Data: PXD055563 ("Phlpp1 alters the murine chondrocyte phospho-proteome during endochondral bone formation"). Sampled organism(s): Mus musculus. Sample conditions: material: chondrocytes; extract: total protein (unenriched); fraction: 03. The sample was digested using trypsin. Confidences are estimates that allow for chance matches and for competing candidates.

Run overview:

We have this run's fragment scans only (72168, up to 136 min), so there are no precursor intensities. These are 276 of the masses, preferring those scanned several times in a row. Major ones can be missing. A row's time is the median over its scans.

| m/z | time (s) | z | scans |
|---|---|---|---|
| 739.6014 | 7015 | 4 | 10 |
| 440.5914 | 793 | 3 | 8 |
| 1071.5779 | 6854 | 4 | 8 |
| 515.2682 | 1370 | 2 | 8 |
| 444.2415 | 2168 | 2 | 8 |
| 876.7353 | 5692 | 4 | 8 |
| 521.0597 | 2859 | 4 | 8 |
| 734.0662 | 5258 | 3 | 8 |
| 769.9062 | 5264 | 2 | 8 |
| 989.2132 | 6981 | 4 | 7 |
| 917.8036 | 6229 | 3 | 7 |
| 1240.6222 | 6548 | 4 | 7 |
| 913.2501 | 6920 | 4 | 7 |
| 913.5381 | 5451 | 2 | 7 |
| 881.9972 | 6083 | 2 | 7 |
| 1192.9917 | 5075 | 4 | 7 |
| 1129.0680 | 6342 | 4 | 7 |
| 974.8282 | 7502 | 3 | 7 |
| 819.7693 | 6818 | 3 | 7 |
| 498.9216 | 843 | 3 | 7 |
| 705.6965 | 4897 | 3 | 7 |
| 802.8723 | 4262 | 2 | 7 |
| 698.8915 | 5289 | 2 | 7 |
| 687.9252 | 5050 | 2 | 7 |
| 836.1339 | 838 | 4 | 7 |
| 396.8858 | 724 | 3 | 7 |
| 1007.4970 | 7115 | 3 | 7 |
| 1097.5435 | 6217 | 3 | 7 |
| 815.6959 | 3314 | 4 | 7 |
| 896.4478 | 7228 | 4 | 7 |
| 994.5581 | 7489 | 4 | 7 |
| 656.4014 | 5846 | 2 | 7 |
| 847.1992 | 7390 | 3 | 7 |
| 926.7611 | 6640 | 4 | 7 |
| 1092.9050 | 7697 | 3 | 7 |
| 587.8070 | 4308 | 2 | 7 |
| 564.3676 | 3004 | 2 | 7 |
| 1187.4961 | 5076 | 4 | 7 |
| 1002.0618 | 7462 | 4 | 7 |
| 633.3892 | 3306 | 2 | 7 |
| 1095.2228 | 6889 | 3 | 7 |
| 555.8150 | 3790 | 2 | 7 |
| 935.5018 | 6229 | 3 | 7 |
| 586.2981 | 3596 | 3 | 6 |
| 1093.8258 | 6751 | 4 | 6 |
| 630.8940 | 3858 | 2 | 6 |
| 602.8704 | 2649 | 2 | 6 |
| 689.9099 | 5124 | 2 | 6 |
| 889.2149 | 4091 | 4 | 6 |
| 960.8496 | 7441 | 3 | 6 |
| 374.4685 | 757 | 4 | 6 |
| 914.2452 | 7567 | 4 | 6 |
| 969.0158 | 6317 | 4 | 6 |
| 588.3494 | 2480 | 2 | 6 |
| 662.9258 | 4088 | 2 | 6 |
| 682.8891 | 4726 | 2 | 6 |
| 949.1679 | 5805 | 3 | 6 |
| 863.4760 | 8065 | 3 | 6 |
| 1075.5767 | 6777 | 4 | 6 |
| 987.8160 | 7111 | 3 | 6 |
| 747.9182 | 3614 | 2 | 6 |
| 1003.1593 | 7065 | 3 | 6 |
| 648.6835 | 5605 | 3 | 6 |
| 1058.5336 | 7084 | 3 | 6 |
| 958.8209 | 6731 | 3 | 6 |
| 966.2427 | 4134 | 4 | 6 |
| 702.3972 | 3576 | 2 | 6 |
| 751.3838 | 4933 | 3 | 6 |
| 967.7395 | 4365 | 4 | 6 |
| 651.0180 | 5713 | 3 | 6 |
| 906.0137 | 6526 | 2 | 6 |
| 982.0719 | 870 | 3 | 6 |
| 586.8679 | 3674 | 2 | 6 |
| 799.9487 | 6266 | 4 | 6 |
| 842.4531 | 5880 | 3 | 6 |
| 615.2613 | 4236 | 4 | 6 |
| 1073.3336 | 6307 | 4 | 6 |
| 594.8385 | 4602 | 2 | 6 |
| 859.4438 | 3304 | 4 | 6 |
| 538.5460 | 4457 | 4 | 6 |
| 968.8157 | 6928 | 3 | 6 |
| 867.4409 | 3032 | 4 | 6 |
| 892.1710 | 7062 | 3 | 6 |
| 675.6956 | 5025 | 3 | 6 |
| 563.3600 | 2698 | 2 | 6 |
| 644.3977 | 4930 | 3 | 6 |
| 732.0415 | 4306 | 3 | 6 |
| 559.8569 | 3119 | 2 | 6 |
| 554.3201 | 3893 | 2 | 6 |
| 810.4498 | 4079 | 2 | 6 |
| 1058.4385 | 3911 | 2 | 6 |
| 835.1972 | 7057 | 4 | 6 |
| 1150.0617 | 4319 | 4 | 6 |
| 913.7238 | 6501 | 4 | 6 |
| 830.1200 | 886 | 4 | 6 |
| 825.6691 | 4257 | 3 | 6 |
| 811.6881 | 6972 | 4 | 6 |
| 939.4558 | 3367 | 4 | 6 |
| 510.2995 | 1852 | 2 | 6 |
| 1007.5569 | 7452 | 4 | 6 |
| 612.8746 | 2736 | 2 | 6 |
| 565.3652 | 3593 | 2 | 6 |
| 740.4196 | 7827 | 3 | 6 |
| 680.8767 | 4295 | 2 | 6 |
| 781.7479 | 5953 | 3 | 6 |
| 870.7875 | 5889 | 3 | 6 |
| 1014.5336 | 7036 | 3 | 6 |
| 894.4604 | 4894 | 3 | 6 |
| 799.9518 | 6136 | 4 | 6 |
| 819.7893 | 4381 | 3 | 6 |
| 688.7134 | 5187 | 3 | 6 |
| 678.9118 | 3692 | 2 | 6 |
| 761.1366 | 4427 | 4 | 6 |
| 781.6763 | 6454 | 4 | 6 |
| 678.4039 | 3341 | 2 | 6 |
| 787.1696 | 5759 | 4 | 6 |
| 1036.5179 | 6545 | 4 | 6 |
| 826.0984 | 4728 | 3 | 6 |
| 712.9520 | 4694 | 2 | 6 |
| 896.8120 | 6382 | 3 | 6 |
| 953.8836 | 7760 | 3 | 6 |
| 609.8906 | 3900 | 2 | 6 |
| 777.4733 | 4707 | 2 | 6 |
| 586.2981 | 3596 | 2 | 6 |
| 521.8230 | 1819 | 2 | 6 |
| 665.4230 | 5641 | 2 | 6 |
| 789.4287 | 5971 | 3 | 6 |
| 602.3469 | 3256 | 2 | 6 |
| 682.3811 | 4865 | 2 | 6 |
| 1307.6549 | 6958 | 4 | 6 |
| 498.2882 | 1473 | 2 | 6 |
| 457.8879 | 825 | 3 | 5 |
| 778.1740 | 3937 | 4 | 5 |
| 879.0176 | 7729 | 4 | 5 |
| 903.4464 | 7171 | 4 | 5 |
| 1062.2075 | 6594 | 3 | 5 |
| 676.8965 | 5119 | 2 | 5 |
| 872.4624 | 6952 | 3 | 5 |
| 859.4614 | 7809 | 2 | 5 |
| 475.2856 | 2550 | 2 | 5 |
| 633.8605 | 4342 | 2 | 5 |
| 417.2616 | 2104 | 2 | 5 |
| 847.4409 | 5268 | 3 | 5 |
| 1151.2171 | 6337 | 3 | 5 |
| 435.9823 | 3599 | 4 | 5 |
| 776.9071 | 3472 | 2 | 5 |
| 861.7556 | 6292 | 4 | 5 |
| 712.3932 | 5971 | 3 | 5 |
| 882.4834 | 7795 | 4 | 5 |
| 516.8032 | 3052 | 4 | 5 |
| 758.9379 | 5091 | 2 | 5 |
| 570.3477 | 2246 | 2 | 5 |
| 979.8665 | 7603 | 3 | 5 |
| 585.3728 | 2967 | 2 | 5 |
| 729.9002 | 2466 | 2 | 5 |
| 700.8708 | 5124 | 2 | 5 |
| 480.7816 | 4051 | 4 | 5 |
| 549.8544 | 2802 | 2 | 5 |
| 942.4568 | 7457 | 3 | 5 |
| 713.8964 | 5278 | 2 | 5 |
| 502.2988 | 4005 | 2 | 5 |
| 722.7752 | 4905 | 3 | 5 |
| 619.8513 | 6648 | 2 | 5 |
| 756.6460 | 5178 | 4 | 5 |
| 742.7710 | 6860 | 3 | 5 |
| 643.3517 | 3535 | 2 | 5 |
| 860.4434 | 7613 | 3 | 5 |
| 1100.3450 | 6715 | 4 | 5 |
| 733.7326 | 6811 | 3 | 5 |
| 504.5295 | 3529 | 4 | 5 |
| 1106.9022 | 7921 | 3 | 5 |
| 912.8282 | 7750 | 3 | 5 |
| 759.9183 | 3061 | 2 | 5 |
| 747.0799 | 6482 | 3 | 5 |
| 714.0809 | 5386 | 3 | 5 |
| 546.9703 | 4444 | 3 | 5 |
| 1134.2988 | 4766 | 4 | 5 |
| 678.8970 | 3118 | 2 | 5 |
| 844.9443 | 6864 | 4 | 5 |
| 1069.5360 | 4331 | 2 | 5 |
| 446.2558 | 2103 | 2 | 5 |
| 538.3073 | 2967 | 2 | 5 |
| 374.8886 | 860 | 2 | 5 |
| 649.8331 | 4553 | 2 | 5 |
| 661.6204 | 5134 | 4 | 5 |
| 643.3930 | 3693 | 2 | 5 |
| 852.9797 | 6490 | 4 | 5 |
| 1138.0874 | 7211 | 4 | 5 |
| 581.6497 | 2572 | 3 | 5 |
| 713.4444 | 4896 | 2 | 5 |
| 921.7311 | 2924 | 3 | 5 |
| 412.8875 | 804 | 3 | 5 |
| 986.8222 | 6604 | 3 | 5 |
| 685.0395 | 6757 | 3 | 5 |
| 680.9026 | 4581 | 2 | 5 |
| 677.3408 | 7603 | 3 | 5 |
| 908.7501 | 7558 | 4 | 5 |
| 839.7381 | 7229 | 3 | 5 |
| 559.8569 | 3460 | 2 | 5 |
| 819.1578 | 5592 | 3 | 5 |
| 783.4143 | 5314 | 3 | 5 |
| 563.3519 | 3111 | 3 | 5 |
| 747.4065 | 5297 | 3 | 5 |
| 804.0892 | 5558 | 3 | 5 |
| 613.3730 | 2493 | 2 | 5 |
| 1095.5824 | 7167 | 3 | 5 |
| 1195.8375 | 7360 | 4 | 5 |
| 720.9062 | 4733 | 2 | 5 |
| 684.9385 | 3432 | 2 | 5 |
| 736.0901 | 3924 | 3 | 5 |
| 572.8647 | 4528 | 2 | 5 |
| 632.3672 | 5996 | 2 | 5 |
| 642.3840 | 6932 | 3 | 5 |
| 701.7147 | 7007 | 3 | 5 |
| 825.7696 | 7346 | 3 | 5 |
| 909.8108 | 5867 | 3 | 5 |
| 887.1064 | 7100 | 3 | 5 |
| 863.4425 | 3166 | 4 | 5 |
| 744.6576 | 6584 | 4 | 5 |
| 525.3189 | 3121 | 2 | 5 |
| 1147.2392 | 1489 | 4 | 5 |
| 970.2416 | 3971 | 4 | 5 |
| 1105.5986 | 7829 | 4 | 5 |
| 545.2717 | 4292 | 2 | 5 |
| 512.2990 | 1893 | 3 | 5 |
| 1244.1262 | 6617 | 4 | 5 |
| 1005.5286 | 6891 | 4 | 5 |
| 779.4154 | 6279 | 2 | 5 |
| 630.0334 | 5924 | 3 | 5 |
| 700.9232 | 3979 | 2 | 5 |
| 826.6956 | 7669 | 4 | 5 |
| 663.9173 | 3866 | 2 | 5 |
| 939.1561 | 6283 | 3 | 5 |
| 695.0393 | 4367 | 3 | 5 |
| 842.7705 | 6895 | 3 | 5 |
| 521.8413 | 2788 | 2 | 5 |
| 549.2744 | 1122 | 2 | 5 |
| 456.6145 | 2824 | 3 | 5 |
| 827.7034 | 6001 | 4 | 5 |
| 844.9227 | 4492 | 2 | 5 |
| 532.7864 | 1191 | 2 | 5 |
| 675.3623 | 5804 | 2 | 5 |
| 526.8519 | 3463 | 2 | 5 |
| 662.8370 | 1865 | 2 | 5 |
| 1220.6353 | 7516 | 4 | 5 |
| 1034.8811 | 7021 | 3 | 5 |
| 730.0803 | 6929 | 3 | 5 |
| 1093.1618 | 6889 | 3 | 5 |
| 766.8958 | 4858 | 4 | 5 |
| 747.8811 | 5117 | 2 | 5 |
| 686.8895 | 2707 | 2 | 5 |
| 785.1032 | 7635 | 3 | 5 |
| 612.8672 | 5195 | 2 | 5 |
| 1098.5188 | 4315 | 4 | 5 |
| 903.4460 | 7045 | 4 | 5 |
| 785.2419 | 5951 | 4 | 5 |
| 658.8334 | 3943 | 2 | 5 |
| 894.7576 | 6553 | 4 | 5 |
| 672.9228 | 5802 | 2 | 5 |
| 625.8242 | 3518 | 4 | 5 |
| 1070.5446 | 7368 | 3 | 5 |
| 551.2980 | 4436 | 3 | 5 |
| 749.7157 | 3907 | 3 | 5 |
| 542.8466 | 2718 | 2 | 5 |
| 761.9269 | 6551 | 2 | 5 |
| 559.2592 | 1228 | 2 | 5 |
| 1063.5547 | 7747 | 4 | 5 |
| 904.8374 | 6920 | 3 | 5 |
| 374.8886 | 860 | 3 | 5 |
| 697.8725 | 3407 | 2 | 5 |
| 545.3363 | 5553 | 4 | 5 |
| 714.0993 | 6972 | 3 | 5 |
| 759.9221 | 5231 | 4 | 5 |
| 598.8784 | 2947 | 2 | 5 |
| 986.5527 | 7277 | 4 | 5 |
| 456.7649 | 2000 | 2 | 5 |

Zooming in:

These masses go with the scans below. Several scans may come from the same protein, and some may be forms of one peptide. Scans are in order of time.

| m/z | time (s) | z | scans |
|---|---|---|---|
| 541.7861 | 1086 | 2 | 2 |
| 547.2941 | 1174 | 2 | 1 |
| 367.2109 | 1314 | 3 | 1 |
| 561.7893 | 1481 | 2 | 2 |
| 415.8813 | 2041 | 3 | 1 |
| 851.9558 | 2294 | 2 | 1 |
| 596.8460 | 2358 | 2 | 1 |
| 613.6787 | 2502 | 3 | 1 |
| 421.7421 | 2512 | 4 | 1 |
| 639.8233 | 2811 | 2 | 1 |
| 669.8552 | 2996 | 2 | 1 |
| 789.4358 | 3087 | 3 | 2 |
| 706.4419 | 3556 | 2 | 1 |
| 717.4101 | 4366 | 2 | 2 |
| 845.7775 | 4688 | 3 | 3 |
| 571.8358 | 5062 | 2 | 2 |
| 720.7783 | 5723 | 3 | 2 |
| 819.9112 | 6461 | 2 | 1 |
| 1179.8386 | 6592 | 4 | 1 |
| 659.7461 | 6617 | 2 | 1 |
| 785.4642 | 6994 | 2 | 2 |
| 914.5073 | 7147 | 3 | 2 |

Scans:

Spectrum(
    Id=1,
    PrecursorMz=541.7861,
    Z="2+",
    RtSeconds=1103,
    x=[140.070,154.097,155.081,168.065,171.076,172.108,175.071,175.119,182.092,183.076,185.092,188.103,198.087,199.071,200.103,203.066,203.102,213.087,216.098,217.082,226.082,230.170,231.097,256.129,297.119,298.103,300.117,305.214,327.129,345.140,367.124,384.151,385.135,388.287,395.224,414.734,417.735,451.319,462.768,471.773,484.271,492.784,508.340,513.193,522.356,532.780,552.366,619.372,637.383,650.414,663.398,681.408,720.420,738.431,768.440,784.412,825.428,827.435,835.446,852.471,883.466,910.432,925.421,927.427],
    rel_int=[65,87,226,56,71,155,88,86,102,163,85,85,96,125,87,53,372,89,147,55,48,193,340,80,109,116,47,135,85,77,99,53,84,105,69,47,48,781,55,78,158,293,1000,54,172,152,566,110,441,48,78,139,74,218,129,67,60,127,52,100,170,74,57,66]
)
Peptide call: QADSETK(+304.21) [0.99]
From: Nucleolar RNA helicase 2 (Ddx21, Q9JIK5)
Assigned peaks: 172.11 -> a2; 182.09 -> b2-H2O; 183.08 -> b2-NH3; 200.10 -> b2; 297.12 -> b3-H2O; 298.10 -> b3-NH3; 305.21 -> intact tag; 384.15 -> b4-H2O; 385.14 -> b4-NH3; 451.32 -> y1; 513.19 -> b5-H2O; 532.78 -> parent-H2O(2+); 552.37 -> y2; 663.40 -> y3-H2O; 681.41 -> y3; 768.44 -> y4; 883.47 -> y5

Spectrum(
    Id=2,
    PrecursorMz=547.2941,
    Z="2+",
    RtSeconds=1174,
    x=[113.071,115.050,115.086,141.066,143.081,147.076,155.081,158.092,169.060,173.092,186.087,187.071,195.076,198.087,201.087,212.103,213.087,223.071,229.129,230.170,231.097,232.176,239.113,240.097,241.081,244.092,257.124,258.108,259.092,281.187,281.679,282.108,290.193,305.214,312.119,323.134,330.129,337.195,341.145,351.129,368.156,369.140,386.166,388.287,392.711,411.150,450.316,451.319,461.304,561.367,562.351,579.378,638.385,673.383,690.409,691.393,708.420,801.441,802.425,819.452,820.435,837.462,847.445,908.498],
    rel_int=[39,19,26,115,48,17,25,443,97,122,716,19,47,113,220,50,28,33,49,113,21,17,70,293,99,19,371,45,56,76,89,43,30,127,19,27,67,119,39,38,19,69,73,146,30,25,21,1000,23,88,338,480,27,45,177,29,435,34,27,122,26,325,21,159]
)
Peptide call: NAAEEQK(+304.21) [0.99]
From: PRKR-interacting protein 1 (Prkrip1, Q9CWV6)
Assigned peaks: 115.09 -> int. AA-CO; 143.08 -> int. AA; 158.09 -> a2; 169.06 -> b2-NH3; 173.09 -> int. AE-CO; 186.09 -> b2; 201.09 -> int. AE; 229.13 -> a3; 231.10 -> int. EE-CO; 239.11 -> b3-H2O; 240.10 -> b3-NH3; 241.08 -> int. EE-H2O; 257.12 -> b3; 258.11 -> int. EQ; 259.09 -> int. EE; 305.21 -> intact tag; 312.12 -> int. AEE-H2O; 330.13 -> int. AEE; 368.16 -> b4-H2O; 369.14 -> b4-NH3; 386.17 -> b4; 451.32 -> y1; 561.37 -> y2-H2O; 562.35 -> y2-NH3; 579.38 -> y2; 690.41 -> y3-H2O; 691.39 -> y3-NH3; 708.42 -> y3; 819.45 -> y4-H2O; 820.44 -> y4-NH3; 837.46 -> y4; 908.50 -> y5

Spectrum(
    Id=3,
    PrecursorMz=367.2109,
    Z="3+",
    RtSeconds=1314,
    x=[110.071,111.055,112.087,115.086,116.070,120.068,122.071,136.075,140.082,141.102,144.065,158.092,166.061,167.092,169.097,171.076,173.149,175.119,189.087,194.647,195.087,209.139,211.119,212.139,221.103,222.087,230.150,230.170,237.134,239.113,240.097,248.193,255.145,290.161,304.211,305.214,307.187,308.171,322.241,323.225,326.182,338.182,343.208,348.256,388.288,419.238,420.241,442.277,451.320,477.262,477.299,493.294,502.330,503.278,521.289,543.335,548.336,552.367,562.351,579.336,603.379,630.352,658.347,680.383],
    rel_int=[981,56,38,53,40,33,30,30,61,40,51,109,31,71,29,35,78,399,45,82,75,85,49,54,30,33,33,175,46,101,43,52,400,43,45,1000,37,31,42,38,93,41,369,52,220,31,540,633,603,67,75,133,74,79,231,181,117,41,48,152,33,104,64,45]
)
Peptide call: (+304.21)-DTHVAPR [0.95]
From: Ubiquitin carboxyl-terminal hydrolase 4 (Usp4, P35123)
Assigned peaks: 110.07 -> immonium H; 112.09 -> immonium R-NH3; 141.10 -> int. AP-CO; 158.09 -> y1-NH3; 169.10 -> int. AP; 175.12 -> y1; 209.14 -> int. HV-CO; 211.12 -> int. TH-CO; 221.10 -> int. TH-H2O; 237.13 -> int. HV; 239.11 -> int. TH; 255.15 -> y2-NH3; 305.21 -> intact tag; 308.17 -> int. HVA; 326.18 -> y3-NH3; 338.18 -> int. THV; 343.21 -> y3; 420.24 -> b1; 442.28 -> y4; 493.29 -> a2; 503.28 -> b2-H2O; 521.29 -> b2; 579.34 -> y5; 630.35 -> a3; 658.35 -> b3; 680.38 -> y6

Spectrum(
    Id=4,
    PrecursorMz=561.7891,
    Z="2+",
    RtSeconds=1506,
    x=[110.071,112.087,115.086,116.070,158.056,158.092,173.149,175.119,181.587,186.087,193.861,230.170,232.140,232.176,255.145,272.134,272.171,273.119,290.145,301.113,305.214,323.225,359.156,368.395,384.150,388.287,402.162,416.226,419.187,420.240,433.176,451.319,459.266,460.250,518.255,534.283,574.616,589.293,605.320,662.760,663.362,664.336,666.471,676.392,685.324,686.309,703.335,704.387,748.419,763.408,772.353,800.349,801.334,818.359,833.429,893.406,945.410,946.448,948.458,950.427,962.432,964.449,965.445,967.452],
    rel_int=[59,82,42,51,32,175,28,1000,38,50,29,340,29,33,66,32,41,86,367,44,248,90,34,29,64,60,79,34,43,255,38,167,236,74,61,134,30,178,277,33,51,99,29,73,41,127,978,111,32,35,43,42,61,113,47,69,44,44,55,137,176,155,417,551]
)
Peptide call: (+304.21)-N(+0.98)NAVEDR [0.99]
From: CUGBP Elav-like family member 1 (Celf1, P28659)
Assigned peaks: 112.09 -> immonium R-NH3; 158.09 -> y1-NH3; 175.12 -> y1; 186.09 -> int. NA; 272.13 -> y2-H2O; 273.12 -> y2-NH3; 290.15 -> y2; 305.21 -> intact tag; 402.16 -> y3-NH3; 419.19 -> y3; 420.24 -> b1; 518.26 -> y4; 534.28 -> b2; 589.29 -> y5; 605.32 -> b3; 676.39 -> a4; 685.32 -> y6-H2O; 686.31 -> y6-NH3; 703.34 -> y6; 704.39 -> b4; 833.43 -> b5; 948.46 -> b6

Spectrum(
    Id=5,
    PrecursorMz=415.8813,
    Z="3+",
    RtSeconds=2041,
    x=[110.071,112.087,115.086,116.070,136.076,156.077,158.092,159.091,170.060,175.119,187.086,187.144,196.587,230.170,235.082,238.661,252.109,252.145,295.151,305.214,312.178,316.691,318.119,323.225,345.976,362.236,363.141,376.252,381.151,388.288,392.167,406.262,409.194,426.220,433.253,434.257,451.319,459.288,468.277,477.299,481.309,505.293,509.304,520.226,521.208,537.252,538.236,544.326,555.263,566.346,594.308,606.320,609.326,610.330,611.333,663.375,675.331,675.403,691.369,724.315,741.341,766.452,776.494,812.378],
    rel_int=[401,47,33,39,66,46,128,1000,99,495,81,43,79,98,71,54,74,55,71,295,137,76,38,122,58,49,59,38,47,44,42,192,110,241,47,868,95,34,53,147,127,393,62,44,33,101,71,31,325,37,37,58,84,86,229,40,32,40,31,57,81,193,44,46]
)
Peptide call: (+304.21)-EAWENHR [0.99]
From: Ubiquitin carboxyl-terminal hydrolase 4 (Usp4, P35123)
Assigned peaks: 110.07 -> immonium H; 112.09 -> immonium R-NH3; 158.09 -> y1-NH3; 159.09 -> immonium W; 175.12 -> y1; 252.11 -> int. NH; 295.15 -> y2-NH3; 305.21 -> intact tag; 312.18 -> y2; 363.14 -> int. ENH-H2O; 381.15 -> int. ENH; 406.26 -> a1; 409.19 -> y3-NH3; 426.22 -> y3; 434.26 -> b1; 477.30 -> a2; 505.29 -> b2; 537.25 -> y4-H2O; 538.24 -> y4-NH3; 555.26 -> y4; 663.38 -> a3; 691.37 -> b3; 724.32 -> y5-NH3; 741.34 -> y5; 812.38 -> y6

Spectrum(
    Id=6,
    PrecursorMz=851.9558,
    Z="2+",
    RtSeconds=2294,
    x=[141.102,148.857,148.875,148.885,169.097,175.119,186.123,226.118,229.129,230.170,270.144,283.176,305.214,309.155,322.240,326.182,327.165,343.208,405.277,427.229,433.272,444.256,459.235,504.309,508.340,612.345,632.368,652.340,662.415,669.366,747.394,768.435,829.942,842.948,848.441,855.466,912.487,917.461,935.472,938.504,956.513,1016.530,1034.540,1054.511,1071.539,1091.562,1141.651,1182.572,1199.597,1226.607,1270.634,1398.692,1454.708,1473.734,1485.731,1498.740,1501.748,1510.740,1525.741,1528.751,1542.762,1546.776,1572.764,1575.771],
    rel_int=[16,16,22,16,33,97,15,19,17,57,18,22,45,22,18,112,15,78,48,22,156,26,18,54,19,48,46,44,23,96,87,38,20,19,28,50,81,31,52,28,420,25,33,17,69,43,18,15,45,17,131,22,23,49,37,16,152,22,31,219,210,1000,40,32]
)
Peptide call: (+304.21)-QAQDTSVGPATPAR [0.99]
From: Receptor-interacting serine/threonine-protein kinase 3 (Ripk3, Q9QZL0)
Assigned peaks: 141.10 -> int. PA-CO; 169.10 -> int. PA; 175.12 -> y1; 226.12 -> int. GPA; 229.13 -> y2-NH3; 270.14 -> int. PAT; 305.21 -> intact tag; 326.18 -> y3-NH3; 327.17 -> int. GPAT; 343.21 -> y3; 405.28 -> a1; 427.23 -> y4-NH3; 433.27 -> b1; 444.26 -> y4; 504.31 -> b2; 612.35 -> y6; 632.37 -> b3; 652.34 -> y7-NH3; 669.37 -> y7; 747.39 -> b4; 768.44 -> y8; 842.95 -> parent-H2O(2+); 848.44 -> b5; 855.47 -> y9; 917.46 -> b6-H2O; 935.47 -> b6; 938.50 -> y10-H2O; 956.51 -> y10; 1016.53 -> b7-H2O; 1034.54 -> b7; 1054.51 -> y11-NH3; 1071.54 -> y11; 1091.56 -> b8; 1182.57 -> y12-NH3; 1199.60 -> y12; 1270.63 -> y13

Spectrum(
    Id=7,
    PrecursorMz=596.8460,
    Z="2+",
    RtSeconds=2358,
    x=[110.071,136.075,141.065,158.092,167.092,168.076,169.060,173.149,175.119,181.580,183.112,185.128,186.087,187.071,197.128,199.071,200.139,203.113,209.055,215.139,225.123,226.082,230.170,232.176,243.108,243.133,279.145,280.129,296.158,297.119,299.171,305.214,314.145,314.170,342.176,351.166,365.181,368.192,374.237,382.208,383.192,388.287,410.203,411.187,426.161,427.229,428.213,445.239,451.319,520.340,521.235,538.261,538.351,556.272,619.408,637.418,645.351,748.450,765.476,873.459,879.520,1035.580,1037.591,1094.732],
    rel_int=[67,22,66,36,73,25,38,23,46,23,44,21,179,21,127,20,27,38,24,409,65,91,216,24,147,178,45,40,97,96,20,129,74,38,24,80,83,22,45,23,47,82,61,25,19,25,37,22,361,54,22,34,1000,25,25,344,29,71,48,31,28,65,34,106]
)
Peptide call: ELANQVSK(+304.21) [0.99]
From: Nucleolar RNA helicase 2 (Ddx21, Q9JIK5)
Assigned peaks: 158.09 -> int. AN-CO; 185.13 -> int. LA; 186.09 -> int. AN; 215.14 -> a2; 225.12 -> b2-H2O; 243.11 -> int. NQ; 243.13 -> b2; 296.16 -> b3-H2O; 299.17 -> int. LAN; 305.21 -> intact tag; 314.15 -> int. ANQ; 314.17 -> b3; 342.18 -> int. NQV; 374.24 -> y4-H2O(2+); 410.20 -> b4-H2O; 411.19 -> b4-NH3; 427.23 -> int. LANQ; 428.21 -> b4; 451.32 -> y1; 520.34 -> y2-H2O; 538.26 -> b5-H2O; 538.35 -> y2; 556.27 -> b5; 619.41 -> y3-H2O; 637.42 -> y3; 748.45 -> y4-NH3; 765.48 -> y4; 879.52 -> y5

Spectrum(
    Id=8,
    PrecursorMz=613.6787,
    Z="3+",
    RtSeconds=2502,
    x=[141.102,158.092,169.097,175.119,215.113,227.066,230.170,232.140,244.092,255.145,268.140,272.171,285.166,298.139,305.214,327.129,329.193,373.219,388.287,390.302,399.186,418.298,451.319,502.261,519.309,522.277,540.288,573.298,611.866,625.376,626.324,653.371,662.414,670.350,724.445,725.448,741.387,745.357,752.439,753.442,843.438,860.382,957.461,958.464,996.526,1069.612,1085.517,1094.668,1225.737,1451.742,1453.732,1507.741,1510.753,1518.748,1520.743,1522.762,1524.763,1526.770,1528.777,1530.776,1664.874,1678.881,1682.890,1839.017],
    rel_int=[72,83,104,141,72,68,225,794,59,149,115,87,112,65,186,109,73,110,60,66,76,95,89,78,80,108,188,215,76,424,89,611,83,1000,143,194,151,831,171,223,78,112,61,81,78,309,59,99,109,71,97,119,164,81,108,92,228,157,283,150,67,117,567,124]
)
Peptide call: (+304.21)-IK(+304.21)EDGAAAQDGR [0.99]
From: Synaptojanin-2-binding protein (Synj2bp, Q9D6K5)
Assigned peaks: 158.09 -> y1-NH3; 175.12 -> y1; 215.11 -> y2-NH3; 232.14 -> y2; 244.09 -> int. DGA; 305.21 -> intact tag; 390.30 -> a1; 418.30 -> b1; 611.87 -> b6(2+); 745.36 -> y8; 860.38 -> y9; 1094.67 -> b4; 1839.02 -> parent

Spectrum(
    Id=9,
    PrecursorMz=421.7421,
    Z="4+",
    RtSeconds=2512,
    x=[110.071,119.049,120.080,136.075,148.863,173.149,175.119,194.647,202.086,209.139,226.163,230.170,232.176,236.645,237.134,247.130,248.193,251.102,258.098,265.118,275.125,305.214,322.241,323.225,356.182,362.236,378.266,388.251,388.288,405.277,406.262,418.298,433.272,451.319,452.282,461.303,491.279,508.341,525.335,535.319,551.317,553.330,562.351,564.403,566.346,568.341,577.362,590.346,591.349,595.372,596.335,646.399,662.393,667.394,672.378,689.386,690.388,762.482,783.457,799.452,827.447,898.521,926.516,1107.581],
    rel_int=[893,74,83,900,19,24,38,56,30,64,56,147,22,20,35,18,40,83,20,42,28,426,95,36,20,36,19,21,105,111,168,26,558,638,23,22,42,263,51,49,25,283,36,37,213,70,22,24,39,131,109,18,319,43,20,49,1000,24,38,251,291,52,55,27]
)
Peptide call: (+304.21)-TFHHVYSGK(+304.21) [0.99]
From: Nucleolar RNA helicase 2 (Ddx21, Q9JIK5)
Assigned peaks: 110.07 -> immonium H; 120.08 -> immonium F; 136.08 -> immonium Y; 209.14 -> int. HV-CO; 226.16 -> y1(2+); 237.13 -> int. HV; 247.13 -> int. HH-CO; 251.10 -> int. YS; 275.13 -> int. HH; 305.21 -> intact tag; 378.27 -> a1; 406.26 -> b1; 451.32 -> y1; 508.34 -> y2; 525.34 -> a2; 535.32 -> b2-H2O; 553.33 -> b2; 577.36 -> y3-H2O; 595.37 -> y3; 662.39 -> a3; 672.38 -> b3-H2O; 690.39 -> b3; 799.45 -> a4; 827.45 -> b4; 898.52 -> a5; 926.52 -> b5

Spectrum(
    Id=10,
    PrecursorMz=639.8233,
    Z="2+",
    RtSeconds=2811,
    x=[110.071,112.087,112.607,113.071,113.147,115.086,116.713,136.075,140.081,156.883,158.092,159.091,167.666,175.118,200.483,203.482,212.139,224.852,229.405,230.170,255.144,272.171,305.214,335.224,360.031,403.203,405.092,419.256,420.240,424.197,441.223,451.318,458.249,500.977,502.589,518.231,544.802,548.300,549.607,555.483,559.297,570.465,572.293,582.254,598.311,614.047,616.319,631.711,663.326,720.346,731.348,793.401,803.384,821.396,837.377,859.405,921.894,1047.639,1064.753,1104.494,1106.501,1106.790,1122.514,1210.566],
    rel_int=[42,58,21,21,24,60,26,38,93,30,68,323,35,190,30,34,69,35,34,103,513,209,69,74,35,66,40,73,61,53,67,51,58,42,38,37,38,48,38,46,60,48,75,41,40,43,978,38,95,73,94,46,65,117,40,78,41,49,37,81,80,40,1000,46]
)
Peptide call: (+304.21)-NEDGTWPR [0.99]
From: Ubiquitin carboxyl-terminal hydrolase 4 (Usp4, P35123) (or a close relative)
Assigned peaks: 112.09 -> immonium R-NH3; 158.09 -> y1-NH3; 159.09 -> immonium W; 175.12 -> y1; 255.14 -> y2-NH3; 272.17 -> y2; 305.21 -> intact tag; 419.26 -> b1; 441.22 -> y3-NH3; 458.25 -> y3; 548.30 -> b2; 559.30 -> y4; 598.31 -> y5-H2O; 616.32 -> y5; 663.33 -> b3; 720.35 -> b4; 731.35 -> y6; 793.40 -> a5; 803.38 -> b5-H2O; 821.40 -> b5

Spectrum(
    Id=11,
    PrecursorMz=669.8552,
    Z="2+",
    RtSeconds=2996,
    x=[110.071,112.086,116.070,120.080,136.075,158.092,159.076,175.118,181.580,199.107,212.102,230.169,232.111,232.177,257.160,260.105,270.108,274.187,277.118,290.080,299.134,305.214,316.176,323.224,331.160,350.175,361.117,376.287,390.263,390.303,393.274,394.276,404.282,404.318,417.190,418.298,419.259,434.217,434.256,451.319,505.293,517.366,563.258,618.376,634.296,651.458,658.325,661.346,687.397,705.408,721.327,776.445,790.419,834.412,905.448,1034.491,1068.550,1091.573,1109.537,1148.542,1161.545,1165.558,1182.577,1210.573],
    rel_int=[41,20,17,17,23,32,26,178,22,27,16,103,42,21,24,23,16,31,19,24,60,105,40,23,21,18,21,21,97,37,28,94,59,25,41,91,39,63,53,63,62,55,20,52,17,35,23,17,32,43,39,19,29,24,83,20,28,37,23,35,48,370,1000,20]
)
Peptide call: (+304.21)-EALSAEC(+57.02)VR [0.99]
From: Tyrosine--tRNA ligase, mitochondrial (Yars2, Q8BYL4)
Assigned peaks: 112.09 -> immonium R-NH3; 158.09 -> y1-NH3; 175.12 -> y1; 257.16 -> y2-NH3; 274.19 -> y2; 305.21 -> intact tag; 361.12 -> int. AEC(+57.02); 417.19 -> y3-NH3; 434.22 -> y3; 434.26 -> b1; 505.29 -> b2; 563.26 -> y4; 618.38 -> b3; 634.30 -> y5; 687.40 -> b4-H2O; 705.41 -> b4; 721.33 -> y6; 776.45 -> b5; 834.41 -> y7; 905.45 -> y8

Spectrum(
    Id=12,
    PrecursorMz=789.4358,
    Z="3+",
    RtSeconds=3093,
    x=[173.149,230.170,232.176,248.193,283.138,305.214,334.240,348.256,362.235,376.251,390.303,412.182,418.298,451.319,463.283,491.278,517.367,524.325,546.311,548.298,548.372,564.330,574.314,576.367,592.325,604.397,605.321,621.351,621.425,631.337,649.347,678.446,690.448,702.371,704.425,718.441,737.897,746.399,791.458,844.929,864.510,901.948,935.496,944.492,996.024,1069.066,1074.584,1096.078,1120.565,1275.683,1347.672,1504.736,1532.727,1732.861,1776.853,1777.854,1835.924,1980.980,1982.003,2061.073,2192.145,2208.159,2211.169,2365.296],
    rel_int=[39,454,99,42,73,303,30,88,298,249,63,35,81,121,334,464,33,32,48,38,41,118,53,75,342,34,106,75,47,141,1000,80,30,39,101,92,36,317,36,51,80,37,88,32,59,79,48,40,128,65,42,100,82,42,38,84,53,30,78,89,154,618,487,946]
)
Peptide call: (+304.21)-ASLQSGSRPGQEGEGGLK(+304.21) [0.99]
From: Protein HEXIM1 (Hexim1, Q8R409)
Assigned peaks: 305.21 -> intact tag; 348.26 -> a1; 376.25 -> b1; 451.32 -> y1; 463.28 -> b2; 546.31 -> b8(2+); 548.37 -> a3; 576.37 -> b3; 604.40 -> y3-NH3; 621.43 -> y3; 678.45 -> y4; 704.43 -> b4; 791.46 -> b5; 844.93 -> b14(2+); 864.51 -> y6; 901.95 -> b16(2+); 996.02 -> y17(2+); 1074.58 -> b8-NH3; 1275.68 -> y10

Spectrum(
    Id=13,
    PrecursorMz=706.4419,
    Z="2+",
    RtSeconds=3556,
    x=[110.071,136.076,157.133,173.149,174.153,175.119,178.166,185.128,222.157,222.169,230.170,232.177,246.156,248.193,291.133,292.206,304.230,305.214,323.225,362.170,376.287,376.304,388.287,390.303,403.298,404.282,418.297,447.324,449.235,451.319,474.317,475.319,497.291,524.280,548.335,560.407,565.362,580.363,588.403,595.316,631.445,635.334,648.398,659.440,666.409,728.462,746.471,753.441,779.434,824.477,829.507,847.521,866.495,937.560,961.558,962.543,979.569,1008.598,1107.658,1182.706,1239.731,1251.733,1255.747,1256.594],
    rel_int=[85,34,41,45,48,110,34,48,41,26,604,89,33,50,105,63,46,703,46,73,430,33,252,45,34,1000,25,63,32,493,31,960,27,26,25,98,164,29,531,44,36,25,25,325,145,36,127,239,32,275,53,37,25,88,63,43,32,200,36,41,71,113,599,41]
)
Peptide call: (+304.21)-VAIASTNK(+304.21) [0.99]
From: Mannosidase, beta A, lysosomal-like (Manbal, A2BGN7)
Assigned peaks: 157.13 -> int. AI-CO; 185.13 -> int. AI; 305.21 -> intact tag; 376.29 -> a1; 404.28 -> b1; 447.32 -> a2; 451.32 -> y1; 475.32 -> b2; 548.34 -> y2-NH3; 560.41 -> a3; 565.36 -> y2; 588.40 -> b3; 631.45 -> a4; 648.40 -> y3-H2O; 659.44 -> b4; 666.41 -> y3; 728.46 -> b5-H2O; 746.47 -> b5; 753.44 -> y4; 824.48 -> y5; 829.51 -> b6-H2O; 847.52 -> b6; 937.56 -> y6; 961.56 -> b7; 1008.60 -> y7

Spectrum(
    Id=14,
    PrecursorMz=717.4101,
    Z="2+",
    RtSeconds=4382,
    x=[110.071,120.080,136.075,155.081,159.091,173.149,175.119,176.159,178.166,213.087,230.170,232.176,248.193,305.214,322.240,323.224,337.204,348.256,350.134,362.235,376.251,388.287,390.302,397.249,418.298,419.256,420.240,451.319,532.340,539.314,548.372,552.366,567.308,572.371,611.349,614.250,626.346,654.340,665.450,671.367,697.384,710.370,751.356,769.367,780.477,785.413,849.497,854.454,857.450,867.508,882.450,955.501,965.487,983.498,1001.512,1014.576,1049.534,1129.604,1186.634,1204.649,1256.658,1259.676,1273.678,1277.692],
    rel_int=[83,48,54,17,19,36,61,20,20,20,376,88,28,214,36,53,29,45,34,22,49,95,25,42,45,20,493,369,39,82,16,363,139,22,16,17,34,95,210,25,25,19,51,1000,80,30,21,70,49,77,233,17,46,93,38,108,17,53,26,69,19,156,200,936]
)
Peptide call: (+304.21)-DFSDITK(+304.21) [0.99]
From: Nucleolar RNA helicase 2 (Ddx21, Q9JIK5)
Assigned peaks: 120.08 -> immonium F; 305.21 -> intact tag; 350.13 -> int. FSD; 420.24 -> b1; 451.32 -> y1; 539.31 -> a2; 552.37 -> y2; 567.31 -> b2; 626.35 -> a3; 654.34 -> b3; 665.45 -> y3; 751.36 -> b4-H2O; 769.37 -> b4; 780.48 -> y4; 849.50 -> y5-H2O; 854.45 -> a5; 867.51 -> y5; 882.45 -> b5; 955.50 -> a6; 965.49 -> b6-H2O; 983.50 -> b6; 1014.58 -> y6

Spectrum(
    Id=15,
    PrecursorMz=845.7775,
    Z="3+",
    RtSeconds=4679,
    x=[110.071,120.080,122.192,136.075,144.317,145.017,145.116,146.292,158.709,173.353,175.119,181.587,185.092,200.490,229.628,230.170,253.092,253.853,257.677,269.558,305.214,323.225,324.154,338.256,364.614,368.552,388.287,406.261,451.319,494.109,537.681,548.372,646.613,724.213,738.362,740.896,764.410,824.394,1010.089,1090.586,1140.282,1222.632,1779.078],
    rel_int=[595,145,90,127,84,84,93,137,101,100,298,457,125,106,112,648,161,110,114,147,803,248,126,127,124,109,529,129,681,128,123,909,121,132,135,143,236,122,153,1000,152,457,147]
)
Peptide call: no reliable match

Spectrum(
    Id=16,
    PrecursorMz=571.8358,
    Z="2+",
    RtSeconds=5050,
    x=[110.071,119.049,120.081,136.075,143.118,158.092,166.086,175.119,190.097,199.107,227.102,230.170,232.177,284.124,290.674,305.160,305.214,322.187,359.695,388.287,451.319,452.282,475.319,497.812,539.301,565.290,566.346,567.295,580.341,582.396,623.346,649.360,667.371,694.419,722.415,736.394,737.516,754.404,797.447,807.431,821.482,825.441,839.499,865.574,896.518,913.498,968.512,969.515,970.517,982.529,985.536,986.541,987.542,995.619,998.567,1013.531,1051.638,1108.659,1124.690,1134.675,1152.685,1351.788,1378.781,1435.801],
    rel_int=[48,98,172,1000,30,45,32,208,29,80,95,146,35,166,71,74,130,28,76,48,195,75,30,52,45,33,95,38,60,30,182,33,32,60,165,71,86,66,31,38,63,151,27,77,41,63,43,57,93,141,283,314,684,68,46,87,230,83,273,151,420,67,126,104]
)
Peptide call: (+304.21)-GGFGVVFR [0.90]
From: Receptor-interacting serine/threonine-protein kinase 3 (Ripk3, Q9QZL0)
Assigned peaks: 120.08 -> immonium F; 158.09 -> y1-NH3; 175.12 -> y1; 305.16 -> y2-NH3; 305.21 -> intact tag; 322.19 -> y2; 623.35 -> b4; 694.42 -> a5; 722.42 -> b5; 821.48 -> b6

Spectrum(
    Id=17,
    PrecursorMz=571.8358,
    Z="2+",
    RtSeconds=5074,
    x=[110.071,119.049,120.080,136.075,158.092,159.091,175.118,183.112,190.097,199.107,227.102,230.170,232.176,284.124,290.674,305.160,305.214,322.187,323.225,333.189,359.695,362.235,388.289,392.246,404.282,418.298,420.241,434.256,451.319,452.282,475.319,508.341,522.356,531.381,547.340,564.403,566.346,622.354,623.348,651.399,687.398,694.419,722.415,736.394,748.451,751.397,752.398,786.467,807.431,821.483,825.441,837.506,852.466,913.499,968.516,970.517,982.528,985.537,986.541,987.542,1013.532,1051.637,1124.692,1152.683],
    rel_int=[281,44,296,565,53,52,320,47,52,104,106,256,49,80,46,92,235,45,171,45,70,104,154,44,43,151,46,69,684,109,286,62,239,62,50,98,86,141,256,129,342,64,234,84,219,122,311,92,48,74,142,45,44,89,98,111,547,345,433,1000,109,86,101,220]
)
Same precursor as scan 16 and at about the same time. Recurring here: that scan's b4, b5, b6, y1 and y2.
Peptide call: (+304.21)-GGFGVVFR [0.90]
From: Receptor-interacting serine/threonine-protein kinase 3 (Ripk3, Q9QZL0)
Assigned peaks: 120.08 -> immonium F; 158.09 -> y1-NH3; 175.12 -> y1; 305.16 -> y2-NH3; 305.21 -> intact tag; 322.19 -> y2; 362.24 -> b1; 623.35 -> b4; 694.42 -> a5; 722.42 -> b5; 821.48 -> b6
Probably co-isolated: (+304.21)-GLM(+15.99)EVLPEAK(+304.21)/3 at m/z 571.00, with 451.32 -> y1; 475.32 -> b2; 522.36 -> y2; 622.35 -> b3; 651.40 -> y3; 748.45 -> y4; 751.40 -> b4

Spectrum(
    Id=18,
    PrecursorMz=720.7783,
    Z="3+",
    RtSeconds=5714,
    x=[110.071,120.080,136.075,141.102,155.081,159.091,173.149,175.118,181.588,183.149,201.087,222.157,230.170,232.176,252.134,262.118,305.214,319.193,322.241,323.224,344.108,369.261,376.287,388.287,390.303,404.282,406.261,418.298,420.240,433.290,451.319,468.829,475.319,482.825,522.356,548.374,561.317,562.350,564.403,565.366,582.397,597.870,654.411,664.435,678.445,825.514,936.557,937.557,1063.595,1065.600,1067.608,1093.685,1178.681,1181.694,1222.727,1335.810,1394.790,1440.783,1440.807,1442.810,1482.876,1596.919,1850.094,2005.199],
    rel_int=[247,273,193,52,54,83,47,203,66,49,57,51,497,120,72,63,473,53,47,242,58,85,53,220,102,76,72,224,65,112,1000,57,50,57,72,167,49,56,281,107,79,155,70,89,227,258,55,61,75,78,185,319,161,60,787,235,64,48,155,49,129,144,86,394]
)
Peptide call: (+304.21)-K(+304.21)QVEEIFNLK(+304.21) [0.99]
From: General transcription factor II-I (Gtf2i, Q9ESZ8)
Assigned peaks: 120.08 -> immonium F; 262.12 -> int. FN; 305.21 -> intact tag; 369.26 -> b1(2+); 433.29 -> b2(2+); 451.32 -> y1; 482.83 -> b3(2+); 564.40 -> y2; 678.45 -> y3; 825.51 -> y4; 1093.69 -> b4; 1178.68 -> y7-H2O; 1222.73 -> b5; 1335.81 -> b6; 1482.88 -> b7; 1596.92 -> b8

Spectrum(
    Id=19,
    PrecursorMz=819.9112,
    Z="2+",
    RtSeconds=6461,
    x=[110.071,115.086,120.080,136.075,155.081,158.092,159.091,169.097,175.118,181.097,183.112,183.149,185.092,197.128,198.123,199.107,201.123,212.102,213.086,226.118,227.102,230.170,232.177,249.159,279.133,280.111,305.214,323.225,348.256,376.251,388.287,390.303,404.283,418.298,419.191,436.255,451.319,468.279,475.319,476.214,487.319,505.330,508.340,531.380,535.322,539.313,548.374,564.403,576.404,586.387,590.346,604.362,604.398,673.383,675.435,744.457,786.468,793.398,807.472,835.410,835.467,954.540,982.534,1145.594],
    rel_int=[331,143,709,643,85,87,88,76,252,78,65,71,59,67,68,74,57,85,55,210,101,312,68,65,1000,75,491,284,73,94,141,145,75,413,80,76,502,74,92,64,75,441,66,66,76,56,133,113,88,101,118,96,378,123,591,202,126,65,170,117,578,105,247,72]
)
Peptide call: (+304.21)-LSVAC(+57.02)FYGGTPY [0.99]
From: Nucleolar RNA helicase 2 (Ddx21, Q9JIK5)
Assigned peaks: 120.08 -> immonium F; 136.08 -> immonium Y; 181.10 -> int. TP-H2O; 199.11 -> int. TP; 279.13 -> y2; 305.21 -> intact tag; 390.30 -> a1; 418.30 -> b1; 419.19 -> y4-H2O; 476.21 -> y5-H2O; 487.32 -> b2-H2O; 505.33 -> b2; 576.40 -> a3; 586.39 -> b3-H2O; 604.40 -> b3; 675.44 -> b4; 807.47 -> a5; 835.47 -> b5; 954.54 -> a6; 982.53 -> b6; 1145.59 -> b7

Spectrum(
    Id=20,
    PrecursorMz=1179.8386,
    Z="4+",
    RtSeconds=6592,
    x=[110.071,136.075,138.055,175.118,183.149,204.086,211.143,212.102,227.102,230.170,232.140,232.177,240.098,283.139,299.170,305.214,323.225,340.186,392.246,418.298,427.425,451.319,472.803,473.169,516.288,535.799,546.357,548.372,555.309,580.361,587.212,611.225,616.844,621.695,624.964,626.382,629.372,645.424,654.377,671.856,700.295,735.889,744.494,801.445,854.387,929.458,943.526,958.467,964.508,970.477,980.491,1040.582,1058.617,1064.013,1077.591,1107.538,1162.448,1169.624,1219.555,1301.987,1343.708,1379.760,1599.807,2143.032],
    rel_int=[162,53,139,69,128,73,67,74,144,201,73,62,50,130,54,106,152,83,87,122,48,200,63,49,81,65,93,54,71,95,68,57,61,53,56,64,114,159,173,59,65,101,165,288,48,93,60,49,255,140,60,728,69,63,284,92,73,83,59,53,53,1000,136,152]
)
Peptide call: (+304.21)-SYVFYLHQQEQETQGAAAPANPEMDNLPLEPNSILGQVGR [0.90]
From: Bcl-2 homologous antagonist/killer (Bak1, O08734)
Assigned peaks: 110.07 -> immonium H; 136.08 -> immonium Y; 175.12 -> y1; 183.15 -> int. LP-CO; 211.14 -> int. LP; 212.10 -> int. NP; 227.10 -> int. PE; 232.14 -> y2; 283.14 -> int. PAN; 299.17 -> int. LGQ; 305.21 -> intact tag; 340.19 -> int. PLE; 392.25 -> b1; 473.17 -> int. PEMD; 516.29 -> y5; 555.31 -> b2; 587.21 -> int. PEMDN; 626.38 -> a3; 629.37 -> y6; 654.38 -> b3; 671.86 -> b8(2+); 700.30 -> int. PEMDNL; 735.89 -> b9(2+); 801.45 -> b4; 943.53 -> y9; 964.51 -> b5; 970.48 -> b13-H2O(2+); 1040.58 -> y10; 1077.59 -> b6; 1107.54 -> b16(2+); 1169.62 -> y11; 1379.76 -> y13; 1599.81 -> b10; 2143.03 -> b15

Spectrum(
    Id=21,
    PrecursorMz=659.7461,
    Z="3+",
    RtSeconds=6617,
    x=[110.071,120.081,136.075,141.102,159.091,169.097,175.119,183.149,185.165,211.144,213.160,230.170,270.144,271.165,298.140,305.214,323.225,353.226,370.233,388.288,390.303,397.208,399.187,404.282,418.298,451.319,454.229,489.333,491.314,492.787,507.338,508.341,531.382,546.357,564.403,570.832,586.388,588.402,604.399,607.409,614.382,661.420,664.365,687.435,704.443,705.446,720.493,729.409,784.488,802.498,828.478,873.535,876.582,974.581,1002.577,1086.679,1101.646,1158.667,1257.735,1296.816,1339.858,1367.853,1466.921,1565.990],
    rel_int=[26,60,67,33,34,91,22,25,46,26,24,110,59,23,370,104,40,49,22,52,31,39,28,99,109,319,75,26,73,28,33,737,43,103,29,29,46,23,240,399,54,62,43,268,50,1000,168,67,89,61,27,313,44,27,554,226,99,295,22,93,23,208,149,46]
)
Peptide call: (+304.21)-VSITPAEVGVLVGK(+304.21) [0.99]
From: Profilin-1 (Pfn1, P62962)
Assigned peaks: 141.10 -> int. PA-CO; 169.10 -> int. PA; 185.17 -> int. VL-CO; 213.16 -> int. VL; 270.14 -> int. TPA; 298.14 -> int. PAE; 305.21 -> intact tag; 397.21 -> int. PAEV; 399.19 -> int. TPAE; 404.28 -> b1; 451.32 -> y1; 454.23 -> int. PAEVG; 491.31 -> b2; 508.34 -> y2; 586.39 -> b3-H2O; 604.40 -> b3; 607.41 -> y3; 687.44 -> b4-H2O; 705.45 -> b4; 720.49 -> y4; 784.49 -> b5-H2O; 802.50 -> b5; 873.54 -> b6; 876.58 -> y6; 974.58 -> a7; 1002.58 -> b7; 1086.68 -> y8-H2O; 1101.65 -> b8; 1158.67 -> b9; 1257.74 -> b10

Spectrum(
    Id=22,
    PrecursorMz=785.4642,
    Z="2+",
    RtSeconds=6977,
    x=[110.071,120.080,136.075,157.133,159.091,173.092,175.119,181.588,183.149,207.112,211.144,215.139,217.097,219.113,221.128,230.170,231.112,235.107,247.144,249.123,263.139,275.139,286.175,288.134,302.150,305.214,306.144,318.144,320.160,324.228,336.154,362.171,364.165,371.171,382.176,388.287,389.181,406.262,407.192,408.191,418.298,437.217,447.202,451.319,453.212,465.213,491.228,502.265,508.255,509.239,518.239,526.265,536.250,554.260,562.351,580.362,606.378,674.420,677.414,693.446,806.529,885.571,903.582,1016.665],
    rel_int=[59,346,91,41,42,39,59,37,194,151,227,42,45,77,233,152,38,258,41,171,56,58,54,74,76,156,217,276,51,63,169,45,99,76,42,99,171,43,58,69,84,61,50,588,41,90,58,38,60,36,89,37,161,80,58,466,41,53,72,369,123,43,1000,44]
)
Peptide call: TFSFAIPLIEK(+304.21) [0.99]
From: Nucleolar RNA helicase 2 (Ddx21, Q9JIK5)
Assigned peaks: 120.08 -> immonium F; 183.15 -> int. IP-CO; 207.11 -> int. FS-CO; 211.14 -> int. IP; 217.10 -> int. FS-H2O; 219.11 -> int. FA; 221.13 -> a2; 231.11 -> b2-H2O; 235.11 -> int. FS; 249.12 -> b2; 288.13 -> int. SFA-H2O; 305.21 -> intact tag; 306.14 -> int. SFA; 318.14 -> b3-H2O; 324.23 -> int. IPL; 336.15 -> b3; 364.17 -> int. FSF-H2O; 382.18 -> int. FSF; 451.32 -> y1; 453.21 -> int. FSFA; 465.21 -> b4-H2O; 526.27 -> a5; 536.25 -> b5-H2O; 554.26 -> b5; 562.35 -> y2-H2O; 580.36 -> y2; 693.45 -> y3; 806.53 -> y4; 885.57 -> y5-H2O; 903.58 -> y5; 1016.67 -> y6

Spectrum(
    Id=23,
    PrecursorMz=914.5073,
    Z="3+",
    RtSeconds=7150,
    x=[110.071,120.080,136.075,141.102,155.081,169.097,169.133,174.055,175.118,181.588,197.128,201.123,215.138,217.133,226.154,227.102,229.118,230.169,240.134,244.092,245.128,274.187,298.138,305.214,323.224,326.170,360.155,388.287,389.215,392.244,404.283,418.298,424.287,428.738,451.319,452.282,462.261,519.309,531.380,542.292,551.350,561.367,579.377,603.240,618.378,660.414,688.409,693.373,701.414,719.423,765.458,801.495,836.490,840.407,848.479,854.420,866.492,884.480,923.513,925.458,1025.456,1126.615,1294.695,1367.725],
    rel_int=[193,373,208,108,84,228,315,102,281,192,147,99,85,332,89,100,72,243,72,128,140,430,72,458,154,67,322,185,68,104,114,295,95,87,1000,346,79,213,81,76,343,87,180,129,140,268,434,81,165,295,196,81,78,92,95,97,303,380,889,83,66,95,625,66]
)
Peptide call: (+304.21)-VDVTFGPVVSAAPALEPEVLGDVR [0.99]
From: HAUS augmin-like complex subunit 5 (Haus5, Q9D786)
Assigned peaks: 120.08 -> immonium F; 175.12 -> y1; 240.13 -> int. AAP; 274.19 -> y2; 305.21 -> intact tag; 326.17 -> int. PEV; 389.22 -> y3; 404.28 -> b1; 519.31 -> b2; 542.29 -> y5-NH3; 618.38 -> b3; 701.41 -> b4-H2O; 719.42 -> b4; 848.48 -> b5-H2O; 866.49 -> b5; 884.48 -> y8; 923.51 -> b6; 1126.62 -> y10; 1294.70 -> y12

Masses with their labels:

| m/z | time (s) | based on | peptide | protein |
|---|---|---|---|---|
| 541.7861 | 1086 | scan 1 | QADSETK(+304.21) | Ddx21 |
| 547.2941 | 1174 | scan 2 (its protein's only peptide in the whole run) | NAAEEQK(+304.21) | Prkrip1 (rests on one peptide) |
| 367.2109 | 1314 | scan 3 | (+304.21)-DTHVAPR | Usp4 |
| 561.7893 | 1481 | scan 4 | (+304.21)-N(+0.98)NAVEDR | Celf1 |
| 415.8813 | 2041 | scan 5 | (+304.21)-EAWENHR | Usp4 |
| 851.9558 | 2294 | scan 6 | (+304.21)-QAQDTSVGPATPAR | Ripk3 |
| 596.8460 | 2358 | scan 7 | ELANQVSK(+304.21) | Ddx21 |
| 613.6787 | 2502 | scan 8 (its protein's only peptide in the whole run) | (+304.21)-IK(+304.21)EDGAAAQDGR | Synj2bp (rests on one peptide) |
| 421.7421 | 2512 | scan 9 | (+304.21)-TFHHVYSGK(+304.21) | Ddx21 |
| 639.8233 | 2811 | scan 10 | (+304.21)-NEDGTWPR | Usp4 (or a close relative) |
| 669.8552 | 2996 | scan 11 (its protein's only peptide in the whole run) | (+304.21)-EALSAEC(+57.02)VR | Yars2 (rests on one peptide) |
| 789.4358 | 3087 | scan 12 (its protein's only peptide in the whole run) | (+304.21)-ASLQSGSRPGQEGEGGLK(+304.21) | Hexim1 (rests on one peptide) |
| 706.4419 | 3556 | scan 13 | (+304.21)-VAIASTNK(+304.21) | Manbal |
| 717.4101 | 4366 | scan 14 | (+304.21)-DFSDITK(+304.21) | Ddx21 |
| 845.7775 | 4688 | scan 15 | unknown | - |
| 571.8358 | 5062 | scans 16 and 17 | (+304.21)-GGFGVVFR | Ripk3 |
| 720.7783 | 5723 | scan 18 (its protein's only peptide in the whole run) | (+304.21)-K(+304.21)QVEEIFNLK(+304.21) | Gtf2i (rests on one peptide) |
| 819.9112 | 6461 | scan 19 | (+304.21)-LSVAC(+57.02)FYGGTPY | Ddx21 |
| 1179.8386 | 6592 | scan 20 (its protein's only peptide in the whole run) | (+304.21)-SYVFYLHQQEQETQGAAAPANPEMDNLPLEPNSILGQVGR | Bak1 (rests on one peptide) |
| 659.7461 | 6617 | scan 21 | (+304.21)-VSITPAEVGVLVGK(+304.21) | Pfn1 |
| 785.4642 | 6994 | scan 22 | TFSFAIPLIEK(+304.21) | Ddx21 |
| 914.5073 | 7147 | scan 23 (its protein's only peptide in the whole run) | (+304.21)-VDVTFGPVVSAAPALEPEVLGDVR | Haus5 (rests on one peptide) |

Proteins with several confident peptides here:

- Scans 1, 7, 9, 14, 19 and 22: 6 peptides of Nucleolar RNA helicase 2 (Ddx21, Q9JIK5). These scans cover residues 104-110, 288-296, 309-319, 343-357 and 359-370 of its 851 residues.
- Scans 3, 5 and 10: 3 peptides of Ubiquitin carboxyl-terminal hydrolase 4 (Usp4, P35123). These scans cover residues 219-226, 367-373 and 434-440 of its 962 residues. 1 of the peptides could also come from a close relative.
- Scans 6, 16 and 17: 2 peptides of Receptor-interacting serine/threonine-protein kinase 3 (Ripk3, Q9QZL0). These scans cover residues 31-38 and 364-377 of its 486 residues.